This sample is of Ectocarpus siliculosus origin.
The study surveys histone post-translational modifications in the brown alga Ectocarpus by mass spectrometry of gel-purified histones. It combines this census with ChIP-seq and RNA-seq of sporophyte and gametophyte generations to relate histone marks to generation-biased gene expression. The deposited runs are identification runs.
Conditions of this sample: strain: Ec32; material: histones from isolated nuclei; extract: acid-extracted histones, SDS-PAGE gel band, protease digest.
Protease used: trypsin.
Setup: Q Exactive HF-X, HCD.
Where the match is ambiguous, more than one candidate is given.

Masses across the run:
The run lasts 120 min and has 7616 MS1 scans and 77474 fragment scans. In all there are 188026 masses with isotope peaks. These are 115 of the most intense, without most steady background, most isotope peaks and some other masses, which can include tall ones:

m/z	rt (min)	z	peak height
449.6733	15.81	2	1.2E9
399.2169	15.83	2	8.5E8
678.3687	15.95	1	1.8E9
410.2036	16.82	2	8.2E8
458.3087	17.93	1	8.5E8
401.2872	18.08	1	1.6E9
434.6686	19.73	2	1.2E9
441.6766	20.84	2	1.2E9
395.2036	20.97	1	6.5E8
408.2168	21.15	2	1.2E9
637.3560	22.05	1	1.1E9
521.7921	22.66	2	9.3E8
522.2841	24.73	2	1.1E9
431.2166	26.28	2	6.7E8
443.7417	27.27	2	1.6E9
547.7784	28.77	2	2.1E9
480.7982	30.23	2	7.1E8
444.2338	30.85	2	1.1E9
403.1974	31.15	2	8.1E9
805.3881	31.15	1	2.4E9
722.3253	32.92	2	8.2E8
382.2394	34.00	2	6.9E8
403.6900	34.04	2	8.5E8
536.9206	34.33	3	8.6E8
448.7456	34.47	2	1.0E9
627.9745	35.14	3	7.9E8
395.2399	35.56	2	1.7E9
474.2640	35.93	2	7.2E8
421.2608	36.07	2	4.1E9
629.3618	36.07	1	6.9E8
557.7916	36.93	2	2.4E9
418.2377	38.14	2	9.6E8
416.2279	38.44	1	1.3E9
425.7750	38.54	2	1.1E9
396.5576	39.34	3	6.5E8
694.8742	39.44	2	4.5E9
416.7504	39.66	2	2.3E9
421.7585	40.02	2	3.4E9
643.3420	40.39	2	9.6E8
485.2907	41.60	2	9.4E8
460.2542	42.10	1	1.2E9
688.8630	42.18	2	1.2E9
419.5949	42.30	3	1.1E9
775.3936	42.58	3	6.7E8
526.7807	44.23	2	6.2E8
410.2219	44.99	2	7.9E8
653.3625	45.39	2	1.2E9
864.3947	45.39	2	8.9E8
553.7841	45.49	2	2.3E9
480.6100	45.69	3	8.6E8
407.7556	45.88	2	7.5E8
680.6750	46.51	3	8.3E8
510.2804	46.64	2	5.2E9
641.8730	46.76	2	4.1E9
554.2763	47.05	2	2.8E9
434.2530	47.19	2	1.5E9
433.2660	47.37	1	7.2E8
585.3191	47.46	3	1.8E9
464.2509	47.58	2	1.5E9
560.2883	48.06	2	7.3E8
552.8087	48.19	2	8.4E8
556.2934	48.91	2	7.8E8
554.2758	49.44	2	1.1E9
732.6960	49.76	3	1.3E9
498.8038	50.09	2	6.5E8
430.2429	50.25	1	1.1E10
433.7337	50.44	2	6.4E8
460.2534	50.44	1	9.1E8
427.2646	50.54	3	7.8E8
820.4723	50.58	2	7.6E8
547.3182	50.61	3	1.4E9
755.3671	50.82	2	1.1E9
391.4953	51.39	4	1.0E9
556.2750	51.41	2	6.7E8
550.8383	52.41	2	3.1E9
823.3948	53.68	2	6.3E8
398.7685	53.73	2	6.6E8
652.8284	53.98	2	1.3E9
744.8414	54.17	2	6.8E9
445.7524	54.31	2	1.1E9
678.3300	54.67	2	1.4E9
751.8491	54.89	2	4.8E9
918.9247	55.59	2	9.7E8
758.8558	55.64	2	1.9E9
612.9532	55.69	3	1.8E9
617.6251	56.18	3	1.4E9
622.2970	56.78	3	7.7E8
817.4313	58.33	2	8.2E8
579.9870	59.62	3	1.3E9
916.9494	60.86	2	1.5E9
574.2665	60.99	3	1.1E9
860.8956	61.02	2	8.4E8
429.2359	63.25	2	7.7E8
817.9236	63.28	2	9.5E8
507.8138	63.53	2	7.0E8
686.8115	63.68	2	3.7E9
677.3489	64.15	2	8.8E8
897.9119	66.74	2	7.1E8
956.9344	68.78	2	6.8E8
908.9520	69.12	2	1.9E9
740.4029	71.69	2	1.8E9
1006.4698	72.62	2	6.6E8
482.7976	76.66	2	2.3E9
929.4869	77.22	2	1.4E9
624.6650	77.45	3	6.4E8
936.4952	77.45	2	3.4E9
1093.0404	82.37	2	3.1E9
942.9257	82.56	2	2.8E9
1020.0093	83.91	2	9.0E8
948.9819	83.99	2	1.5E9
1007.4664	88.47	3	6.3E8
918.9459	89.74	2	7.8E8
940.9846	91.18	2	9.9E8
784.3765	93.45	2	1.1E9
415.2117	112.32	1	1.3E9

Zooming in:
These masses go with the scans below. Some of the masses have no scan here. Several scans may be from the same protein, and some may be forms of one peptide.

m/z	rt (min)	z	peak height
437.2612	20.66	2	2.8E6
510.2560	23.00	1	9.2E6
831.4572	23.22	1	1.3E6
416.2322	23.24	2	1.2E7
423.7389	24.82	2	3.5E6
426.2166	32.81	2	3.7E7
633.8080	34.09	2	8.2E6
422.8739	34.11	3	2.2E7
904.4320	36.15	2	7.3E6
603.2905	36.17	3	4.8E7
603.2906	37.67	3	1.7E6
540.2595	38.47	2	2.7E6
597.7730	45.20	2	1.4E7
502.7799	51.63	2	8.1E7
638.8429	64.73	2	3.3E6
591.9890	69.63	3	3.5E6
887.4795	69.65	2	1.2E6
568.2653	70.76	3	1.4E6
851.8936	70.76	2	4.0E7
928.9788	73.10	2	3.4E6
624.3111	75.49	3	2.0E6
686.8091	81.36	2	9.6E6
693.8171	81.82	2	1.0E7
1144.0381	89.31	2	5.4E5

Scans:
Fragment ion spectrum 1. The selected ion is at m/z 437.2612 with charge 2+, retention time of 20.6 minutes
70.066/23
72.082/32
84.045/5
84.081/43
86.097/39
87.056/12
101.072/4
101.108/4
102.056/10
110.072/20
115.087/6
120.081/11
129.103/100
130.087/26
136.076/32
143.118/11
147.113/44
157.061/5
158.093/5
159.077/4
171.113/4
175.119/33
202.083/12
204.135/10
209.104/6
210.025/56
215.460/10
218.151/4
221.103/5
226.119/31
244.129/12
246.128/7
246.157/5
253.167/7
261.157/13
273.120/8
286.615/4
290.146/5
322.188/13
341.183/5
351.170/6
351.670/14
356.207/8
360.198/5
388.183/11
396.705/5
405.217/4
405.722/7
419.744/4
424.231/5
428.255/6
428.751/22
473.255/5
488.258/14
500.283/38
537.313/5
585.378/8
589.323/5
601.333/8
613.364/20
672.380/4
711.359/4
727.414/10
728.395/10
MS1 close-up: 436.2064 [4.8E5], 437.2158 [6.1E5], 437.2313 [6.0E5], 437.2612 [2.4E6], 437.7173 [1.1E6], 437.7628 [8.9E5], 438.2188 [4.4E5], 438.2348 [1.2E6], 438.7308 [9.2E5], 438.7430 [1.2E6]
Match: LRTEINK
Match confidence: 25%
Peak identities: immonium E-H2O = 84.045 | immonium K-NH3 = 84.081 | immonium L/I = 86.097 | immonium N = 87.056 | immonium K = 101.108 | immonium E = 102.056 | y(1)-H2O = 129.103 | y(1)-NH3 = 130.087 | y(1) = 147.113 | y(2)-NH3 = 244.129 | b(2)-NH3 = 253.167 | y(2) = 261.157 | precursor-H2O++ = 428.255 | precursor-NH3++ = 428.751 | b(4) = 500.283 | b(5) = 613.364 | b(6) = 727.414

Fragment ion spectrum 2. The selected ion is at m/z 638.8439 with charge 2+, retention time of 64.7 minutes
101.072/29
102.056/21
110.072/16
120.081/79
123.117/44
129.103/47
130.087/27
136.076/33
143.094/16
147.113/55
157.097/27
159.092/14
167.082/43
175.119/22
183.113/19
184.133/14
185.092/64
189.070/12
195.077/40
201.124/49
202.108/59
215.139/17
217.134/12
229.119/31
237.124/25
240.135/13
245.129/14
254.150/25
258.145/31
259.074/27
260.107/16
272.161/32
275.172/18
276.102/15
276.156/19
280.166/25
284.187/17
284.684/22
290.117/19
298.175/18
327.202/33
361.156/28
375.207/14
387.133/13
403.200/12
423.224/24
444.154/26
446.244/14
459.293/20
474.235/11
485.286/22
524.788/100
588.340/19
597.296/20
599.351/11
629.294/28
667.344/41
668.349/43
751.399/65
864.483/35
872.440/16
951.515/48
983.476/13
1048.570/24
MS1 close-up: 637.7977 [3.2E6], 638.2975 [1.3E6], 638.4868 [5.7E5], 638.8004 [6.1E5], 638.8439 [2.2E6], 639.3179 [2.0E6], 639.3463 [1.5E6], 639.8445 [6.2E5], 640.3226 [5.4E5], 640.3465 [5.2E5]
Match: LDPSIYEALQK
Match confidence: 99%
Peak identities: immonium Q = 101.072 | immonium E = 102.056 | y(1)-H2O = 129.103 | y(1)-NH3 = 130.087 | immonium Y = 136.076 | y(1) = 147.113 | a(2) = 201.124 | b(2) = 229.119 | y(2)-NH3 = 258.145 | y(2) = 275.172 | a(3) = 298.175 | y(4) = 459.293 | y(9)++ = 524.788 | y(5) = 588.340 | y(6) = 751.399 | y(7) = 864.483 | y(8) = 951.515 | y(9) = 1048.570

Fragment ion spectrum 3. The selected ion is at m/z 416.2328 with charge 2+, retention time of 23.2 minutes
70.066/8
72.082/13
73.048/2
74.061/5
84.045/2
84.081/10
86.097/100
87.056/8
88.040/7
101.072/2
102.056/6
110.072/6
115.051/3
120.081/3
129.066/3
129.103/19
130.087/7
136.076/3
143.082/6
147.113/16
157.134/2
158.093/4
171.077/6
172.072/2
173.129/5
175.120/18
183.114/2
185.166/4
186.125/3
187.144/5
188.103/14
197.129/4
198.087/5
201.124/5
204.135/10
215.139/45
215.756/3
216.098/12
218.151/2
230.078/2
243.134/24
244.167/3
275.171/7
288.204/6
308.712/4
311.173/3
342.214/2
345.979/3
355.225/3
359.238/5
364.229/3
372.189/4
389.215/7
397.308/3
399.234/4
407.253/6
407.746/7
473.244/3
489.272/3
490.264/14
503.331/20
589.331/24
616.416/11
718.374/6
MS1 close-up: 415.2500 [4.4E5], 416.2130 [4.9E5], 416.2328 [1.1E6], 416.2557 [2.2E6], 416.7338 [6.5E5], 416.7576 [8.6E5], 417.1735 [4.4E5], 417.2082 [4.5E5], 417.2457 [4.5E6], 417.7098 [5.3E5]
Match: LEVTNGAK
Match confidence: 99%
Peak identities: immonium V = 72.082 | immonium T = 74.061 | immonium E-H2O = 84.045 | immonium K-NH3 = 84.081 | immonium L/I = 86.097 | immonium N = 87.056 | int. GA-CO = 101.072 | immonium E = 102.056 | int. GA = 129.066 | y(1)-H2O = 129.103 | y(1)-NH3 = 130.087 | y(1) = 147.113 | int. NG = 172.072 | int. TN-CO = 188.103 | int. TN-H2O = 198.087 | y(2)-NH3 = 201.124 | a(2) = 215.139 | int. TN = 216.098 | y(2) = 218.151 | b(2) = 243.134 | y(3) = 275.171 | y(4)-NH3 = 372.189 | y(4) = 389.215 | y(5) = 490.264 | y(6) = 589.331 | y(7) = 718.374

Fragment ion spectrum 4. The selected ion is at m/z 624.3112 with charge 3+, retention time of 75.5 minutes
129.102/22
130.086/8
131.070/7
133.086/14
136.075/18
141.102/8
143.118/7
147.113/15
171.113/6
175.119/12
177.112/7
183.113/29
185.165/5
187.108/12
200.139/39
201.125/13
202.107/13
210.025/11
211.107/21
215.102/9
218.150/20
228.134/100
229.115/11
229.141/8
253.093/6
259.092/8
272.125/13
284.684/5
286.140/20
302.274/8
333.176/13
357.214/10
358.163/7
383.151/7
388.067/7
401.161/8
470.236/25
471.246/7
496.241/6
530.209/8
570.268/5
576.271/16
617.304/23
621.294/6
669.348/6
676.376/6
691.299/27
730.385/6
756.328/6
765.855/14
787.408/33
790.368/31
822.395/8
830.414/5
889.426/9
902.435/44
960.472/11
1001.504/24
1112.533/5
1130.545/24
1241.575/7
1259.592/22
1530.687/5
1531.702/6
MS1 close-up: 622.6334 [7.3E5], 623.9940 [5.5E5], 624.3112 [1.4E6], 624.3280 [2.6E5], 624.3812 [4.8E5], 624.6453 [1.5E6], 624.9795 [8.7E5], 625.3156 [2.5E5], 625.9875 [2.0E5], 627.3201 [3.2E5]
Match: INIGDVEEVDGLFHDAK
Match confidence: 99%
Peak identities: y(1)-H2O = 129.102 | y(1)-NH3 = 130.086 | int. IG-CO = 143.118 | y(1) = 147.113 | int. IG = 171.113 | int. DV-CO = 187.108 | a(2) = 200.139 | y(2)-NH3 = 201.125 | b(2)-NH3 = 211.107 | int. DV = 215.102 | y(2) = 218.150 | b(2) = 228.134 | int. HD = 253.093 | int. EE = 259.092 | int. GDV = 272.125 | int. IGD = 286.140 | y(3) = 333.176 | int. VEE = 358.163 | y(4) = 470.236 | b(5)-NH3 = 496.241 | y(5) = 617.304 | y(11)-H2O++ = 621.294 | y(6) = 730.385 | y(14)++ = 765.855 | y(7) = 787.408 | y(15)++ = 822.395 | y(8) = 902.435 | y(9) = 1001.504 | y(10)-H2O = 1112.533 | y(10) = 1130.545 | y(11)-H2O = 1241.575 | y(11) = 1259.592

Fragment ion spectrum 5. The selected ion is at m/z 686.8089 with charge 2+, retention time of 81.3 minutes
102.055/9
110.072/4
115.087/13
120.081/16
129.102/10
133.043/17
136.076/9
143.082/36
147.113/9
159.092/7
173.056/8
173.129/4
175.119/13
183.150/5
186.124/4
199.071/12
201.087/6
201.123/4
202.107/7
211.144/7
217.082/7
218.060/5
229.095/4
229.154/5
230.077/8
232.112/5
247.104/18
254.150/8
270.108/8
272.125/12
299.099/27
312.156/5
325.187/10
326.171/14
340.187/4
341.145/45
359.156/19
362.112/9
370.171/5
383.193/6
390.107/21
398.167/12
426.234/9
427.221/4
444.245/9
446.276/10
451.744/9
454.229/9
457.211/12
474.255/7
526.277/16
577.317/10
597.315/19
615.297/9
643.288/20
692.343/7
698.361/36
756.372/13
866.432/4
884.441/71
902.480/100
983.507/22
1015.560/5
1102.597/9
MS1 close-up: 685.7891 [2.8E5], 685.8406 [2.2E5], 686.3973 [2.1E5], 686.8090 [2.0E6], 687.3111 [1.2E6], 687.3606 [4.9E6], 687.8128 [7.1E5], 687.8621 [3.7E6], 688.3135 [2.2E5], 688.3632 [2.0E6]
Match: DGGC[Carbamidomethyl]VWTAGFFR
Match confidence: 99%
Peak identities: immonium F = 120.081 | immonium C(cam) = 133.043 | immonium W = 159.092 | b(2) = 173.056 | y(1) = 175.119 | b(3) = 230.077 | a(4) = 362.112 | b(4) = 390.107 | y(4) = 526.277 | y(5) = 597.315 | y(6) = 698.361 | y(7)-H2O = 866.432 | y(7) = 884.441 | y(8) = 983.507
Likely co-fragmented peptide: AAESIPLDMWIK (2+, m/z 687.36): b(2) = 143.082 | y(1) = 147.113 | b(3) = 272.125 | b(4) = 359.156 | y(3) = 446.276 | y(4) = 577.317 | y(5) = 692.343 | y(7) = 902.480 | y(8) = 1015.560 | y(9) = 1102.597

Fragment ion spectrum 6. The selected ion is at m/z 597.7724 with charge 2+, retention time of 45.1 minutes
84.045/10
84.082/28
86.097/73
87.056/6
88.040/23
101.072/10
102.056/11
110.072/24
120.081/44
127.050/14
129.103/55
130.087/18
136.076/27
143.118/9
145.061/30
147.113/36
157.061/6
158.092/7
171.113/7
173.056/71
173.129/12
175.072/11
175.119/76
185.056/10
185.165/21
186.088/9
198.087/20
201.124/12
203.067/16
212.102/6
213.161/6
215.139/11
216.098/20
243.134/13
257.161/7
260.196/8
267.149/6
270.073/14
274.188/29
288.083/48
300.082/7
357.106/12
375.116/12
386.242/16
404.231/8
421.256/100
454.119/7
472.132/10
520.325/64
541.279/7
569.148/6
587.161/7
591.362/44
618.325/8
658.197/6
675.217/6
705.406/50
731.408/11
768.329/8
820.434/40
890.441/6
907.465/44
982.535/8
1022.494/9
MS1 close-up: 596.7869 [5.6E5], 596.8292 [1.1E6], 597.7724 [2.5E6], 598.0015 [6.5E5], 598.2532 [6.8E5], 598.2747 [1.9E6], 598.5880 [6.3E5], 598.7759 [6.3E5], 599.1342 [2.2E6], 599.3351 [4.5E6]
Match: DGDSDNAVFVR
Match confidence: 99%
Peak identities: immonium N = 87.056 | a(1) = 88.040 | immonium F = 120.081 | int. AV-CO = 143.118 | a(2) = 145.061 | y(1)-NH3 = 158.092 | int. AV = 171.113 | b(2) = 173.056 | int. DS-CO = 175.072 | y(1) = 175.119 | int. DS-H2O = 185.056 | int. NA = 186.088 | int. DS = 203.067 | y(2)-NH3 = 257.161 | b(3)-H2O = 270.073 | y(2) = 274.188 | b(3) = 288.083 | b(4)-H2O = 357.106 | b(4) = 375.116 | y(3)-NH3 = 404.231 | y(3) = 421.256 | b(5)-H2O = 472.132 | y(4) = 520.325 | b(6)-NH3 = 587.161 | y(5) = 591.362 | b(7)-NH3 = 658.197 | b(7) = 675.217 | y(6) = 705.406 | y(7) = 820.434 | y(8)-NH3 = 890.441 | y(8) = 907.465 | y(9) = 1022.494

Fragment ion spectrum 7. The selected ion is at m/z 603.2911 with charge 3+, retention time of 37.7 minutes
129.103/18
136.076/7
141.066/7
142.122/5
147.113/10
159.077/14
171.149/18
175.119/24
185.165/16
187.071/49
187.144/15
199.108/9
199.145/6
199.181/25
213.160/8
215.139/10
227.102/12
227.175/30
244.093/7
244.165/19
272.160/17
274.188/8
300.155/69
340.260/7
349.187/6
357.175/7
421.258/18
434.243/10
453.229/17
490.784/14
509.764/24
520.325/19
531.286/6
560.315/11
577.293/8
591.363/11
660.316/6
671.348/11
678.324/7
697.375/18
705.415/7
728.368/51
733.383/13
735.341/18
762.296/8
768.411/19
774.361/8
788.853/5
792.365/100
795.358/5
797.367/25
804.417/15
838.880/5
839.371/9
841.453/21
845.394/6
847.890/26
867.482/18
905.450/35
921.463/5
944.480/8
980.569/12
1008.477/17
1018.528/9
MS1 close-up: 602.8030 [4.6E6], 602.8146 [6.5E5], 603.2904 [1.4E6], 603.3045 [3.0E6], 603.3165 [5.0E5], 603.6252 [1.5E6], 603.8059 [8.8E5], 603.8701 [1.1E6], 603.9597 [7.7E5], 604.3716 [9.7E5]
Against scan 6, the neutral mass is about 613.32 Da heavier. Recurring here: scan 6's y(1), y(2), y(3), y(4) and y(5).
Match: ITNERDGDSDNAVFVR
Match confidence: 99%
Peak identities: y(1) = 175.119 | a(2) = 187.144 | b(2) = 215.139 | y(2) = 274.188 | y(3) = 421.258 | y(4) = 520.325 | y(5) = 591.363 | y(14)-NH3++ = 788.853 | y(14)++ = 797.367 | y(15)-H2O++ = 838.880 | y(15)-NH3++ = 839.371 | y(15)++ = 847.890
Likely co-fragmented peptide: ILIVAHGNTIR (2+, m/z 603.87): b(2) = 227.175 | b(3) = 340.260 | y(5) = 560.315 | y(6) = 697.375 | y(7) = 768.411 | y(8) = 867.482 | y(9) = 980.569

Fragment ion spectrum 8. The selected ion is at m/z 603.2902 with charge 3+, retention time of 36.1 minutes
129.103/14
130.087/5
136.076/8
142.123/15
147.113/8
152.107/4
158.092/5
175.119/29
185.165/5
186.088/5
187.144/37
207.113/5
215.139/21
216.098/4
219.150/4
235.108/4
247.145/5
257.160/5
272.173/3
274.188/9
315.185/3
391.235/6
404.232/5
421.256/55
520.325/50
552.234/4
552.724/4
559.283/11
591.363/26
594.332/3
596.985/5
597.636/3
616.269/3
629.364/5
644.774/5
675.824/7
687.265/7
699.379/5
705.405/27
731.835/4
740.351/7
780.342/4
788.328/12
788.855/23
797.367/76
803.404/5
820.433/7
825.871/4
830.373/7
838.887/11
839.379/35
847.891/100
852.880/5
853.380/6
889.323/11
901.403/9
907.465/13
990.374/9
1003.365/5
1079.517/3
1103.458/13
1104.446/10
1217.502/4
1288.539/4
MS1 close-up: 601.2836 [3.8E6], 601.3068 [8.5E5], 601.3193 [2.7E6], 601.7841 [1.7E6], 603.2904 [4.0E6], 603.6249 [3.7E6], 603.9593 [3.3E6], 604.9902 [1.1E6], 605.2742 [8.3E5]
Same precursor as scan 7, but 2 min earlier. Shared peaks include that scan's b(2), y(1), y(2), y(3), y(4), y(5), y(14)++ and y(15)++.
Match: ITNERDGDSDNAVFVR
Match confidence: 99%
Peak identities: y(1)-NH3 = 158.092 | y(1) = 175.119 | int. NA = 186.088 | a(2) = 187.144 | b(2) = 215.139 | int. TN = 216.098 | int. VF-CO = 219.150 | int. VF = 247.145 | y(2)-NH3 = 257.160 | y(2) = 274.188 | y(3)-NH3 = 404.232 | y(3) = 421.256 | y(4) = 520.325 | b(10)++ = 552.234 | y(5) = 591.363 | b(12)++ = 644.774 | y(12)++ = 675.824 | y(6) = 705.405 | y(13)-NH3++ = 731.835 | y(13)++ = 740.351 | y(14)-NH3++ = 788.855 | y(14)++ = 797.367 | y(7)-NH3 = 803.404 | y(7) = 820.433 | y(15)-H2O++ = 838.887 | y(15)-NH3++ = 839.379 | y(15)++ = 847.891 | b(8) = 901.403 | y(8) = 907.465 | y(10) = 1079.517 | b(10) = 1103.458 | b(11) = 1217.502 | b(12) = 1288.539

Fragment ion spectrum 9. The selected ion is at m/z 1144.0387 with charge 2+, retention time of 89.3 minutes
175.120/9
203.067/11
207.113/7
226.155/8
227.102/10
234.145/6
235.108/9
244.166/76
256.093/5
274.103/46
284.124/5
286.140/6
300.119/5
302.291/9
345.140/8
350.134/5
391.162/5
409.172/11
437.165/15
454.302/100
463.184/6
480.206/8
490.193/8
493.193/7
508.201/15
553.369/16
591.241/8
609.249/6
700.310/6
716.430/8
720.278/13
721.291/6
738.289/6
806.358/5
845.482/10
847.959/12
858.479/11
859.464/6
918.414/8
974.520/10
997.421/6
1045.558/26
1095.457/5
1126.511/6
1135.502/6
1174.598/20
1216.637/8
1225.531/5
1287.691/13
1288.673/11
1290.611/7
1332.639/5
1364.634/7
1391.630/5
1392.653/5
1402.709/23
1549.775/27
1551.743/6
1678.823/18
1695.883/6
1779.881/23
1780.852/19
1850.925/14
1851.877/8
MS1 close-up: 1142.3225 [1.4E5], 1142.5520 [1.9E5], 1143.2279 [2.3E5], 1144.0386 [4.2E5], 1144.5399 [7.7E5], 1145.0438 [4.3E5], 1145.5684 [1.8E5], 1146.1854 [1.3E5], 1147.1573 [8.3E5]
Match: SDAYATEFDLEAEEYVPLPK
Match confidence: 99%
Peak identities: b(2) = 203.067 | int. AY-CO = 207.113 | y(2)-H2O = 226.155 | int. AY = 235.108 | y(2) = 244.166 | b(3)-H2O = 256.093 | b(3) = 274.103 | int. DAY = 350.134 | a(4) = 409.172 | b(4) = 437.165 | y(4) = 454.302 | a(5) = 480.206 | b(5)-H2O = 490.193 | int. TEFD = 493.193 | b(5) = 508.201 | y(5) = 553.369 | b(6)-H2O = 591.241 | b(6) = 609.249 | y(6) = 716.430 | b(7)-H2O = 720.278 | b(7) = 738.289 | y(7) = 845.482 | y(8) = 974.520 | y(9) = 1045.558 | b(10)-H2O = 1095.457 | y(10) = 1174.598 | y(11) = 1287.691 | y(12) = 1402.709 | y(13) = 1549.775 | y(14) = 1678.823 | y(15) = 1779.881 | y(16) = 1850.925

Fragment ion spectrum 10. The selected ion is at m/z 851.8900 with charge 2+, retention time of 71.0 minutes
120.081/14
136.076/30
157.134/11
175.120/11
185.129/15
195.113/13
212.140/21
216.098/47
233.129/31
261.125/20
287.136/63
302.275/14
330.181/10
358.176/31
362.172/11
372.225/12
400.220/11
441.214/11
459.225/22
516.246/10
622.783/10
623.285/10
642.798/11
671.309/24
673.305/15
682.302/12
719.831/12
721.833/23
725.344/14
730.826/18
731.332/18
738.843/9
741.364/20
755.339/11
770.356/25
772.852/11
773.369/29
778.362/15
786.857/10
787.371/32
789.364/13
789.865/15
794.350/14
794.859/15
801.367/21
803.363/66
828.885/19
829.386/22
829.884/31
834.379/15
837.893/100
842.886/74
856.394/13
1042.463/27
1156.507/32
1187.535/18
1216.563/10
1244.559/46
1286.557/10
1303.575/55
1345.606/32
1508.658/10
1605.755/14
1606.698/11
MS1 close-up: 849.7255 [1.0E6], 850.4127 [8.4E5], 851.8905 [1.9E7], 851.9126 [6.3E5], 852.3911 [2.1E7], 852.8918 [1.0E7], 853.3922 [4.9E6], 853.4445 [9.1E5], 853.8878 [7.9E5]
Match: SGAAIFNGEDASFNFR
Match confidence: 90%
Peak identities: immonium F = 120.081 | y(1) = 175.120 | b(3) = 216.098 | b(4) = 287.136 | a(5) = 372.225 | b(5) = 400.220 | y(6) = 741.364 | b(9)-H2O = 829.386 | precursor-H2O++ = 842.886 | y(7) = 856.394 | y(9) = 1042.463 | y(10) = 1156.507 | y(11)-NH3 = 1286.557 | y(11) = 1303.575

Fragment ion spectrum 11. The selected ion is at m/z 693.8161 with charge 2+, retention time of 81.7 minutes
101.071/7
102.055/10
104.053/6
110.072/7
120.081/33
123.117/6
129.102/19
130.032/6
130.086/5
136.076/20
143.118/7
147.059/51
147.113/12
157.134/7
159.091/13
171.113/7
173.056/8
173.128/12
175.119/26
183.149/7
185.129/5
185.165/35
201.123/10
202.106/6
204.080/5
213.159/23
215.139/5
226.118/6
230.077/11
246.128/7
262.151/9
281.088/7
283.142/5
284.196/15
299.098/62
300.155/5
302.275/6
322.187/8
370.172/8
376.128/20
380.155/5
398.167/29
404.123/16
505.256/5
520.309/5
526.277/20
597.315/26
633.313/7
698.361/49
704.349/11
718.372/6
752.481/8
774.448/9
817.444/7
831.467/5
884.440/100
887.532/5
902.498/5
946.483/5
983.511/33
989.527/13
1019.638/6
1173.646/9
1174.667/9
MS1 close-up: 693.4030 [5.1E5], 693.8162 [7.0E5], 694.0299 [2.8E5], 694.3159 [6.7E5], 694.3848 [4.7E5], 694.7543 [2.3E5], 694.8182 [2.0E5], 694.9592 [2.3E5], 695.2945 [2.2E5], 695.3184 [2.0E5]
Compared with scan 5, this peptide measures about 14.01 Da heavier. Recurring here: scan 5's b(2), b(3), y(1), y(4), y(5), y(6), y(7) and y(8). Shifted by that mass: scan 5's b(4) to 404.123.
Match: DGGC[Propionamide]VWTAGFFR
Match confidence: 90%
Peak identities: immonium F = 120.081 | immonium W = 159.091 | b(2) = 173.056 | y(1) = 175.119 | b(3) = 230.077 | y(2) = 322.187 | a(4) = 376.128 | b(4) = 404.123 | y(4) = 526.277 | y(5) = 597.315 | y(6) = 698.361 | y(7) = 884.440 | y(8) = 983.511

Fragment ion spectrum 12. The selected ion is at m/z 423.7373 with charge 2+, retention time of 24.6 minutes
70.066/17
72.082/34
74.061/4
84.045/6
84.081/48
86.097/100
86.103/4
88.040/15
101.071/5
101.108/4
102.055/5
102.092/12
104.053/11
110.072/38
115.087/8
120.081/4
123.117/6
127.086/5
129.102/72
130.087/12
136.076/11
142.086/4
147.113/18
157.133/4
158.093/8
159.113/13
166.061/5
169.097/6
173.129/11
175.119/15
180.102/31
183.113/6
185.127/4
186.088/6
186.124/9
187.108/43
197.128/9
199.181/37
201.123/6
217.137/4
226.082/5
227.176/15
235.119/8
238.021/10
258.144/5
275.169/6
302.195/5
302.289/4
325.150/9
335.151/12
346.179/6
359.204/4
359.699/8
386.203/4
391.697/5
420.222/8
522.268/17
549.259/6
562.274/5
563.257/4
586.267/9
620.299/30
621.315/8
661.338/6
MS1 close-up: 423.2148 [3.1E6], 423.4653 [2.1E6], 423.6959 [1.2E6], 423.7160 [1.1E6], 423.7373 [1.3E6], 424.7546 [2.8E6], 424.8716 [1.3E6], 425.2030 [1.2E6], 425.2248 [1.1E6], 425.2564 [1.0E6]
Match: ILAETSGR
Match confidence: 98%
Peak identities: immonium T = 74.061 | immonium E-H2O = 84.045 | immonium L/I = 86.097 | immonium E = 102.055 | y(1)-NH3 = 158.093 | y(1) = 175.119 | a(2) = 199.181 | b(2) = 227.176 | y(4) = 420.222 | y(5) = 549.259 | y(6) = 620.299

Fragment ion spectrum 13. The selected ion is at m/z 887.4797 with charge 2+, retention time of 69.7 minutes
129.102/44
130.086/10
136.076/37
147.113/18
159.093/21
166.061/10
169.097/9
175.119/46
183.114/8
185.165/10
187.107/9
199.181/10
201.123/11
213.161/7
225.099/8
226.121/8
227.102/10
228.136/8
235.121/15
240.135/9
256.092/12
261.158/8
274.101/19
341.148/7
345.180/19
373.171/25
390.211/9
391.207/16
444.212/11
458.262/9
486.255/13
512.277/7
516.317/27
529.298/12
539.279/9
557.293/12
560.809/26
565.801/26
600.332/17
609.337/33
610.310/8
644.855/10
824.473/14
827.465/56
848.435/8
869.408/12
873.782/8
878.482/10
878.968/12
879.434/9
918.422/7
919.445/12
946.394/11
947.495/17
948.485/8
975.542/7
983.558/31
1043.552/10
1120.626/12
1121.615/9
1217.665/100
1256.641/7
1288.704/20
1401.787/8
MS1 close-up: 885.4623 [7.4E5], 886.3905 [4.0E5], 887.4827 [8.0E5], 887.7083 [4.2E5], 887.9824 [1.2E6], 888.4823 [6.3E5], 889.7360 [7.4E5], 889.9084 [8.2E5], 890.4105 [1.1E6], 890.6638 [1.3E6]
Match: GTDVLAPHGVPVDLLDR
Match confidence: 99%
Peak identities: int. AP = 169.097 | y(1) = 175.119 | int. VL-CO = 185.165 | int. VL = 213.161 | int. PH = 235.121 | b(3)-H2O = 256.092 | b(3) = 274.101 | a(4) = 345.180 | b(4) = 373.171 | int. PHGV = 391.207 | a(5) = 458.262 | b(5) = 486.255 | y(4) = 516.317 | a(6) = 529.298 | b(6)-H2O = 539.279 | b(6) = 557.293 | y(10)++ = 560.809 | y(11)-H2O++ = 600.332 | y(11)++ = 609.337 | y(12)++ = 644.855 | y(7) = 827.465 | b(9) = 848.435 | precursor-H2O++ = 878.482 | precursor-NH3++ = 878.968 | b(10) = 947.495 | y(9) = 983.558 | y(10) = 1120.626 | y(11) = 1217.665 | y(12) = 1288.704 | y(13) = 1401.787

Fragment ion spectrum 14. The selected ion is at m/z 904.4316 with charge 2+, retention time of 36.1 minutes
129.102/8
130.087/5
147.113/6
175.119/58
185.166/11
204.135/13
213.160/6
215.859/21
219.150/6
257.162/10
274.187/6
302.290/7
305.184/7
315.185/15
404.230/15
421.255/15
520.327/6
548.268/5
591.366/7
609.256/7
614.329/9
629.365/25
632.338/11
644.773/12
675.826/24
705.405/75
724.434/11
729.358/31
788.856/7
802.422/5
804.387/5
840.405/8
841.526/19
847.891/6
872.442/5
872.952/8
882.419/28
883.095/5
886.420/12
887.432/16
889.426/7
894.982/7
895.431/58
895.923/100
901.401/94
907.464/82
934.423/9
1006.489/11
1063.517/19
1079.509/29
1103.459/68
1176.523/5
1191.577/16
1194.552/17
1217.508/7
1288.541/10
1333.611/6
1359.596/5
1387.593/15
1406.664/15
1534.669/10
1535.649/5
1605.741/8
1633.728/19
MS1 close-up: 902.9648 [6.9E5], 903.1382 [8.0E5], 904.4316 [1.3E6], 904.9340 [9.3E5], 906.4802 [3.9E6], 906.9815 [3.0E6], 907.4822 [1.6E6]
The same neutral mass as scan 8, at another charge and at about the same time. The peaks in common include scan 8's y(3), y(4), y(5), y(6), y(8), y(10), y(12)++ and y(15)++.
Match: ITNERDGDSDNAVFVR
Match confidence: 99%
Peak identities: y(1) = 175.119 | y(2)-NH3 = 257.162 | y(2) = 274.187 | y(3)-NH3 = 404.230 | y(3) = 421.255 | y(4) = 520.327 | y(5) = 591.366 | b(11)++ = 609.256 | b(5) = 614.329 | b(12)++ = 644.773 | y(12)++ = 675.826 | y(6) = 705.405 | b(6) = 729.358 | y(14)-NH3++ = 788.856 | y(7)-H2O = 802.422 | y(15)++ = 847.891 | precursor-H2O++ = 895.431 | precursor-NH3++ = 895.923 | b(8) = 901.401 | y(8) = 907.464 | y(10) = 1079.509 | b(10) = 1103.459 | y(11)-H2O = 1176.523 | y(11) = 1194.552 | b(11) = 1217.508 | b(12) = 1288.541 | y(12)-NH3 = 1333.611 | b(13) = 1387.593 | b(14) = 1534.669 | a(15) = 1605.741 | b(15) = 1633.728

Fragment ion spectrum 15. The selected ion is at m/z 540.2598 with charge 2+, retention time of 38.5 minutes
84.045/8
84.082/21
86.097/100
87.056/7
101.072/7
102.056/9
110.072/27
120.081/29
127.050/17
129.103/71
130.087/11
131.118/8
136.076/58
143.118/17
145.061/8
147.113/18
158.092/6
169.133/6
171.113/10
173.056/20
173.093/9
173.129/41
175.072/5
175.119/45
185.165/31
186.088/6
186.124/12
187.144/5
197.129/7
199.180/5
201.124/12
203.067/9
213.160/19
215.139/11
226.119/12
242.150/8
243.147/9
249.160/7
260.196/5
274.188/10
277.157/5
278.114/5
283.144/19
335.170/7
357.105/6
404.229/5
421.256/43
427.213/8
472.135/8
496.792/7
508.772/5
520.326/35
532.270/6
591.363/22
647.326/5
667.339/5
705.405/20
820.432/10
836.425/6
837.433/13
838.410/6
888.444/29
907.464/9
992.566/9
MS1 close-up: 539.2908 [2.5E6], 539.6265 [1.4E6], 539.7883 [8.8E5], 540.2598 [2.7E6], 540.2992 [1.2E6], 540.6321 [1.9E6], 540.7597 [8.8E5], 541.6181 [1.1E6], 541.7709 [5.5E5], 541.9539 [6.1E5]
Relative to scan 6, this peptide measures about 115.03 Da lighter. Recurring here: scan 6's y(1), y(2), y(3), y(4), y(5), y(6), y(7) and y(8). Moved by the same mass: that scan's b(3) to 173.056 (b(2) here).
Match: GDSDNAVFVR
Match confidence: 99%
Peak identities: immonium N = 87.056 | immonium F = 120.081 | a(2) = 145.061 | y(1)-NH3 = 158.092 | b(2) = 173.056 | y(1) = 175.119 | y(2) = 274.188 | b(4)-H2O = 357.105 | y(3)-NH3 = 404.229 | y(3) = 421.256 | b(5)-NH3 = 472.135 | y(4) = 520.326 | y(5) = 591.363 | y(6) = 705.405 | y(7) = 820.432 | y(8) = 907.464

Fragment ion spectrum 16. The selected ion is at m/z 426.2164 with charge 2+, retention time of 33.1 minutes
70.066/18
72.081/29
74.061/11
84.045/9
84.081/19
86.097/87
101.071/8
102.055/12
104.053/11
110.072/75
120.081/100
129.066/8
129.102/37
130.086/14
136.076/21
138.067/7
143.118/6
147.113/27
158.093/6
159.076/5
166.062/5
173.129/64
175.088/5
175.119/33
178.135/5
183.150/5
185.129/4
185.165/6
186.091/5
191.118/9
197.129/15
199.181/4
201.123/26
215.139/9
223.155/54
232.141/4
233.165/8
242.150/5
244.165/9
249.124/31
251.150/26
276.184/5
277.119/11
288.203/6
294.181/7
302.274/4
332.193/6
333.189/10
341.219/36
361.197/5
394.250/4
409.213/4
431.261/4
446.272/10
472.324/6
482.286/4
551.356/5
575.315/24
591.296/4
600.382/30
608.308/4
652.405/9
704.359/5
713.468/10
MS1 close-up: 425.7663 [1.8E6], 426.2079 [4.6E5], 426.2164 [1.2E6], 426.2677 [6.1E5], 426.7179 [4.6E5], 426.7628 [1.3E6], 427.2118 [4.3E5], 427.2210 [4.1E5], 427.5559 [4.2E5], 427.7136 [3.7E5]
Match: FEELTGR
Match confidence: 70%
Runners-up: FEELSAR (confidence 20%)
Peak identities, taking the likeliest candidate: immonium T = 74.061 | immonium E-H2O = 84.045 | immonium L/I = 86.097 | immonium E = 102.055 | immonium F = 120.081 | y(1)-NH3 = 158.093 | y(1) = 175.119 | y(2) = 232.141 | a(2) = 249.124 | b(2) = 277.119 | y(3) = 333.189 | y(4) = 446.272 | y(5) = 575.315 | y(6) = 704.359

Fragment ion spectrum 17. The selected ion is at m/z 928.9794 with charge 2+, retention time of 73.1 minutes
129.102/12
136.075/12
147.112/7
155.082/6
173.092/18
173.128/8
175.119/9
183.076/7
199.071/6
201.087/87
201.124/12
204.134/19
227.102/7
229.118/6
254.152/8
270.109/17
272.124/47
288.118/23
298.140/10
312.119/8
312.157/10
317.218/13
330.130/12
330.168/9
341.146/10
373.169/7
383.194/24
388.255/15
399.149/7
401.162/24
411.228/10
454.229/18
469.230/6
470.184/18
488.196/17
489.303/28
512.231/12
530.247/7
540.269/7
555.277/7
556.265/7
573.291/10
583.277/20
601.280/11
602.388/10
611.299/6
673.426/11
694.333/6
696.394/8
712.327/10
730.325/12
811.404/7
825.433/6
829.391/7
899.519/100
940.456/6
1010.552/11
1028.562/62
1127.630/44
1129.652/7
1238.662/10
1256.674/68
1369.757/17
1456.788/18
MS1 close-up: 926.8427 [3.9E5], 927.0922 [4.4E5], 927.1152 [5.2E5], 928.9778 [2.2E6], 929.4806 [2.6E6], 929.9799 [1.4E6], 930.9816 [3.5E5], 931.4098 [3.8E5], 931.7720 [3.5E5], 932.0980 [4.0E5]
Match: AEAESIEVEPEALTALGK
Match confidence: 99%
Peak identities: y(1)-H2O = 129.102 | y(1) = 147.112 | a(2) = 173.092 | int. SI-CO = 173.128 | b(2)-H2O = 183.076 | b(2) = 201.087 | int. SI = 201.124 | y(2) = 204.134 | int. EP = 227.102 | int. EV = 229.118 | int. AES-H2O = 270.109 | b(3) = 272.124 | int. AES = 288.118 | int. PEA = 298.140 | int. EAE-H2O = 312.119 | int. ESI-H2O = 312.157 | y(3) = 317.218 | int. EAE = 330.130 | int. ESI = 330.168 | a(4) = 373.169 | y(4) = 388.255 | b(4) = 401.162 | b(5)-H2O = 470.184 | b(5) = 488.196 | y(5) = 489.303 | a(6) = 573.291 | b(6)-H2O = 583.277 | b(6) = 601.280 | y(6) = 602.388 | y(7) = 673.426 | b(7) = 730.325 | b(8) = 829.391 | y(9) = 899.519 | y(10)-H2O = 1010.552 | y(10) = 1028.562 | y(11) = 1127.630 | y(12)-H2O = 1238.662 | y(12) = 1256.674 | y(13) = 1369.757 | y(14) = 1456.788

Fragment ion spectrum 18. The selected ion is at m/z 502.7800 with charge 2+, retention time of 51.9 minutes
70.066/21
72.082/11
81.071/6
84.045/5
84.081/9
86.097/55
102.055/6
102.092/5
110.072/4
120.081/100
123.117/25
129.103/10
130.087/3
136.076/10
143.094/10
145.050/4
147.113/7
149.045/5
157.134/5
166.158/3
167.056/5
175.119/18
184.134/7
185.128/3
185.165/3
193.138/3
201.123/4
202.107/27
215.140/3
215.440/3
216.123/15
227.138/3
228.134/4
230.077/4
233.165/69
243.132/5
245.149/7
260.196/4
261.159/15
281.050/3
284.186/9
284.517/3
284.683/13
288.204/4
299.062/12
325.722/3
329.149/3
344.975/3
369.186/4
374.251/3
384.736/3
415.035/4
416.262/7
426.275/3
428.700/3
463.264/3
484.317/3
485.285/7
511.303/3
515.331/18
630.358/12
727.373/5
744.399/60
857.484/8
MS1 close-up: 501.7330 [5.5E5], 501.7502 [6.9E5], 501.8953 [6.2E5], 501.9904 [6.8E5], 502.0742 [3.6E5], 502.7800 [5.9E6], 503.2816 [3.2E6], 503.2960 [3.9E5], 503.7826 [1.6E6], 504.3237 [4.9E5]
Match: FLNDVQIR
Match confidence: 99%
Peak identities: immonium V = 72.082 | immonium Q-NH3 = 84.045 | immonium L/I = 86.097 | immonium F = 120.081 | y(1) = 175.119 | int. LN = 228.134 | int. ND = 230.077 | a(2) = 233.165 | b(2) = 261.159 | y(2) = 288.204 | y(3) = 416.262 | y(4) = 515.331 | y(5) = 630.358 | y(6)-NH3 = 727.373 | y(6) = 744.399 | y(7) = 857.484

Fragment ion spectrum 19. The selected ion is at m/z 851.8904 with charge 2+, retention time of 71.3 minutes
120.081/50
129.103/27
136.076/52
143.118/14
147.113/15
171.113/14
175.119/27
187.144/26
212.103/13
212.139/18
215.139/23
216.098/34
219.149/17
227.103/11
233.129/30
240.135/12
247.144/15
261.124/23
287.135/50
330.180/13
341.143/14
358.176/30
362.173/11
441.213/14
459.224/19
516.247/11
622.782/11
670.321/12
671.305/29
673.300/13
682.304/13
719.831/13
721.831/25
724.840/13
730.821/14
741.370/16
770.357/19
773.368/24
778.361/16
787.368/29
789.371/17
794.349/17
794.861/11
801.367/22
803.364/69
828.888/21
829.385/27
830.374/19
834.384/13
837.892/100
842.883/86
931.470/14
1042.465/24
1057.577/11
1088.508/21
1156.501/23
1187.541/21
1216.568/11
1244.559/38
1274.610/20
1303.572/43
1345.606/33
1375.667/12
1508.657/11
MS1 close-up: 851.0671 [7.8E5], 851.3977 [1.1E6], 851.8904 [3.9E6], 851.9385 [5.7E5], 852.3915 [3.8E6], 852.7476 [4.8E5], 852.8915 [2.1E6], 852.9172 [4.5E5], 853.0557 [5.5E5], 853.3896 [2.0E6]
The same precursor as scan 10 and at about the same time. Recurring here: scan 10's b(3), b(4), y(1), y(6), y(9), y(10) and y(11).
Match: SGAAIFNGEDASFNFR
Match confidence: 90%
Peak identities: immonium F = 120.081 | y(1) = 175.119 | b(3) = 216.098 | b(4) = 287.135 | y(6) = 741.370 | b(9)-H2O = 829.385 | b(9)-NH3 = 830.374 | precursor-H2O++ = 842.883 | y(9) = 1042.465 | y(10) = 1156.501 | y(11) = 1303.572

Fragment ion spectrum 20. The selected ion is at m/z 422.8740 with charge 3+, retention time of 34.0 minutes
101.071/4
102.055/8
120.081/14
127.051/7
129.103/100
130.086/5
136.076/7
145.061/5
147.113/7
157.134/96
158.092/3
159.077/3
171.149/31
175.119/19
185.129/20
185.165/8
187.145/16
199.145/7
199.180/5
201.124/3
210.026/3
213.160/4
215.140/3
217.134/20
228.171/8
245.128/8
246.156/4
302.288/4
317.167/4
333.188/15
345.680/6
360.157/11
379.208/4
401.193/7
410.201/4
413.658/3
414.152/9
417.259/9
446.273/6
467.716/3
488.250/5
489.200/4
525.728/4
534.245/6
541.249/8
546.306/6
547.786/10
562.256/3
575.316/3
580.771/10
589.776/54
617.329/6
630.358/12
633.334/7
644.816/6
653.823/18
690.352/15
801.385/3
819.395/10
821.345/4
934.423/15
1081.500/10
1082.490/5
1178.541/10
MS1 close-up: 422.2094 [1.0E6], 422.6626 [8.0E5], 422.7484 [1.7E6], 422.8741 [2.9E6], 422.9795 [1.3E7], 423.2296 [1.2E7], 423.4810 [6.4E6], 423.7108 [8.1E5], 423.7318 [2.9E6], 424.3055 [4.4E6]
Match: GDSRFEELSAR
Match confidence: 90%
Peak identities: immonium E = 102.055 | immonium F = 120.081 | a(2) = 145.061 | y(1)-NH3 = 158.092 | y(1) = 175.119 | y(2) = 246.156 | y(3) = 333.188 | y(4) = 446.273 | b(8)++ = 467.716 | y(9)++ = 547.786 | y(5) = 575.316 | b(7) = 821.345 | b(8) = 934.423
Likely co-fragmented peptide: AIVVKPFDEGSENRK (4+, m/z 422.98): y(1) = 147.113 | b(2) = 185.129 | y(3) = 417.259 | y(5) = 633.334 | y(6) = 690.352 | y(7) = 819.395 | y(9) = 1081.500 | y(10) = 1178.541

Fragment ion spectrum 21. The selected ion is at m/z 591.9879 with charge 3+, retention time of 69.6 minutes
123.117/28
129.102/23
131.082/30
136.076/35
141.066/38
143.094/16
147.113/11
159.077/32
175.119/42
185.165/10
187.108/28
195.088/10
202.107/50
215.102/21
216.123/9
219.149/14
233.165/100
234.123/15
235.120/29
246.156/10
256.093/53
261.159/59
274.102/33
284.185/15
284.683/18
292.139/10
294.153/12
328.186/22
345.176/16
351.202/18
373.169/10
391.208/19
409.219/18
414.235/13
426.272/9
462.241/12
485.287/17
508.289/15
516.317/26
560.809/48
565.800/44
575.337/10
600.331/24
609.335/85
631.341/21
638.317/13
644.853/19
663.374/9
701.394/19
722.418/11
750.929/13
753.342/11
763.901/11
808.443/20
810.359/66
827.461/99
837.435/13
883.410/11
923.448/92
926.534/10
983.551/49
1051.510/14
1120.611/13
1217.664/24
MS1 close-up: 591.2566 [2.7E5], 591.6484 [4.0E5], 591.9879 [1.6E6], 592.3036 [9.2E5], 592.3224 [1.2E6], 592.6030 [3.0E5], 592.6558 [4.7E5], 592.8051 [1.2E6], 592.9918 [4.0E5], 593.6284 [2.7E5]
Same neutral mass as scan 13, in a different charge state and at about the same time. Shared peaks include that scan's y(4), y(7), y(9), y(10), y(10)++, y(11), y(11)++ and y(12)++.
Match: GTDVLAPHGVPVDLLDR
Match confidence: 99%
Peak identities: a(2) = 131.082 | b(2)-H2O = 141.066 | b(2) = 159.077 | y(1) = 175.119 | int. DV-CO = 187.108 | int. HG = 195.088 | int. DV = 215.102 | int. PH = 235.120 | b(3)-H2O = 256.093 | b(3) = 274.102 | int. PHG = 292.139 | int. DVL = 328.186 | a(4) = 345.176 | b(4) = 373.169 | int. PHGV = 391.208 | y(7)++ = 414.235 | y(4) = 516.317 | y(10)++ = 560.809 | y(11)-H2O++ = 600.331 | y(11)++ = 609.335 | y(5) = 631.341 | y(12)++ = 644.853 | y(13)++ = 701.394 | y(14)++ = 750.929 | y(15)++ = 808.443 | y(7) = 827.461 | y(8) = 926.534 | y(9) = 983.551 | y(10) = 1120.611 | y(11) = 1217.664

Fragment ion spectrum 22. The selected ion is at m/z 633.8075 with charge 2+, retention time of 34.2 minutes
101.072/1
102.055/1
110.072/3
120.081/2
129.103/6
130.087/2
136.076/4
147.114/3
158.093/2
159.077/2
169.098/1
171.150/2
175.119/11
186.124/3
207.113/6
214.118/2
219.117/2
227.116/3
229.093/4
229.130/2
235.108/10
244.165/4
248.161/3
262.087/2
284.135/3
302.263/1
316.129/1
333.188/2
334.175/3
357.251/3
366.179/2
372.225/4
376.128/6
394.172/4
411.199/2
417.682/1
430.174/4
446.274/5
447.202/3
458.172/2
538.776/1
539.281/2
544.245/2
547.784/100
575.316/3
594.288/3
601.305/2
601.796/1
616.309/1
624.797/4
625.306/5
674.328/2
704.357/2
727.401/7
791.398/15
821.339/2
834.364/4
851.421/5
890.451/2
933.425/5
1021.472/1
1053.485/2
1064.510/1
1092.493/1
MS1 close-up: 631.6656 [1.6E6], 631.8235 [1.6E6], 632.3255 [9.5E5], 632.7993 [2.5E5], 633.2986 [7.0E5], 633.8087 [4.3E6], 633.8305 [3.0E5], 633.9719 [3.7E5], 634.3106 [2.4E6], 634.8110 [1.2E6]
Same neutral mass as scan 20, at another charge and at about the same time. The peaks in common include that scan's b(7), y(1), y(3), y(4), y(5) and y(9)++.
Match: GDSRFEELSAR
Match confidence: 99%
Peak identities: immonium E = 102.055 | immonium F = 120.081 | y(1)-NH3 = 158.093 | int. SA = 159.077 | y(1) = 175.119 | y(2)-NH3 = 229.130 | y(3) = 333.188 | y(4) = 446.274 | y(9)-H2O++ = 538.776 | y(9)++ = 547.784 | y(5) = 575.316 | precursor-H2O++ = 624.797 | precursor-NH3++ = 625.306 | y(6) = 704.357 | b(7) = 821.339 | y(7) = 851.421 | b(9) = 1021.472 | b(10) = 1092.493

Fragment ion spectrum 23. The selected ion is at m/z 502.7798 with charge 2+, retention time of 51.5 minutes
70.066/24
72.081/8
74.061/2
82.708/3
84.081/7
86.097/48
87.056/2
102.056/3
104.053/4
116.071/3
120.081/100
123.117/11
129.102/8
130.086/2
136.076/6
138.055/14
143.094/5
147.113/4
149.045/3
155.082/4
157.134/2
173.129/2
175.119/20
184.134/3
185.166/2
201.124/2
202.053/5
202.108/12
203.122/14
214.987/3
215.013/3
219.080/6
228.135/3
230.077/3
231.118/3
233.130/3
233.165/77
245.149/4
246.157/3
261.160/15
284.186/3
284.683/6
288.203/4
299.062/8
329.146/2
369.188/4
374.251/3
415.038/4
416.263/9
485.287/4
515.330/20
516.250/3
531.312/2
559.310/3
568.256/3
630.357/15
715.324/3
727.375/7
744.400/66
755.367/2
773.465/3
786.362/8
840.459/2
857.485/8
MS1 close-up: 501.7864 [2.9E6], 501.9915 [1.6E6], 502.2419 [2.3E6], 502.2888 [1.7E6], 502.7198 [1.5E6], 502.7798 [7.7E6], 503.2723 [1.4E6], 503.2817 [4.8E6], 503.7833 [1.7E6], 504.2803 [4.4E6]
Same precursor as scan 18 and at about the same time. Recurring here: scan 18's b(2), y(1), y(2), y(3), y(4), y(5), y(6) and y(7).
Match: FLNDVQIR
Match confidence: 99%
Peak identities: immonium V = 72.081 | immonium L/I = 86.097 | immonium N = 87.056 | immonium F = 120.081 | y(1) = 175.119 | int. LN = 228.135 | int. ND = 230.077 | a(2) = 233.165 | b(2) = 261.160 | y(2) = 288.203 | int. NDV = 329.146 | y(3) = 416.263 | y(4) = 515.330 | y(5) = 630.357 | y(6)-NH3 = 727.375 | y(6) = 744.400 | y(7)-NH3 = 840.459 | y(7) = 857.485

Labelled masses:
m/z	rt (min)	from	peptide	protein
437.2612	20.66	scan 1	LRTEINK (only a guess)	RuvB-like helicase (D8LJM6), if the peptide is right
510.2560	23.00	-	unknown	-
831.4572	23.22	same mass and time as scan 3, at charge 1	LEVTNGAK	Uncharacterized protein (D7G0Q4)
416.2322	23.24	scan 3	LEVTNGAK	Uncharacterized protein (D7G0Q4)
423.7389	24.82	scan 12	ILAETSGR	RuvB-like helicase (D8LJM6)
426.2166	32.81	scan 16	FEELTGR (uncertain)	-
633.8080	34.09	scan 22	GDSRFEELSAR	Uncharacterized protein (D7G0Q4)
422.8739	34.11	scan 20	GDSRFEELSAR	Uncharacterized protein (D7G0Q4)
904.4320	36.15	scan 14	ITNERDGDSDNAVFVR	Uncharacterized protein (D7G0Q4)
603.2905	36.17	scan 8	ITNERDGDSDNAVFVR	Uncharacterized protein (D7G0Q4)
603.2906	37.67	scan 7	ITNERDGDSDNAVFVR	Uncharacterized protein (D7G0Q4)
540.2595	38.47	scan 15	GDSDNAVFVR	Uncharacterized protein (D7G0Q4)
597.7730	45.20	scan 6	DGDSDNAVFVR	Uncharacterized protein (D7G0Q4)
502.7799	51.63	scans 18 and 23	FLNDVQIR	Uncharacterized protein (D7G0Q4)
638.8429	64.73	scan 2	LDPSIYEALQK	RuvB-like helicase (D8LJM6)
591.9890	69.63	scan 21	GTDVLAPHGVPVDLLDR	RuvB-like helicase (D8LJM6)
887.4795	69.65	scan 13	GTDVLAPHGVPVDLLDR	RuvB-like helicase (D8LJM6)
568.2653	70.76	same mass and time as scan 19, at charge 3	SGAAIFNGEDASFNFR	Uncharacterized protein (D7G0Q4)
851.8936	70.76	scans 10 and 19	SGAAIFNGEDASFNFR	Uncharacterized protein (D7G0Q4)
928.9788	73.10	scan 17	AEAESIEVEPEALTALGK	RuvB-like helicase (D8LJM6)
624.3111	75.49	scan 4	INIGDVEEVDGLFHDAK	RuvB-like helicase (D8LJM6)
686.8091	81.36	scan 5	DGGC[Carbamidomethyl]VWTAGFFR	Uncharacterized protein (D7G0Q4)
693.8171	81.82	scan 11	DGGC[Propionamide]VWTAGFFR	Uncharacterized protein (D7G0Q4)
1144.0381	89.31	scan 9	SDAYATEFDLEAEEYVPLPK	RuvB-like helicase (D8LJM6)

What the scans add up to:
- Scans 2, 4, 9, 12, 13, 17 and 21: 6 peptides of RuvB-like helicase (Esi_0026_0117, D8LJM6). These scans cover residues 172-182, 206-225, 340-356, 378-395, 414-421 and 424-440 of its 455 residues. Scan 1 may belong here too.
- Scans 3, 5, 6, 7, 8, 10, 11, 14, 15, 18, 19, 20, 22 and 23: 8 peptides of Uncharacterized protein (Esi_0417_0002, D7G0Q4). These scans cover residues 87-94, 128-135, 139-166 and 234-260 of its 350 residues.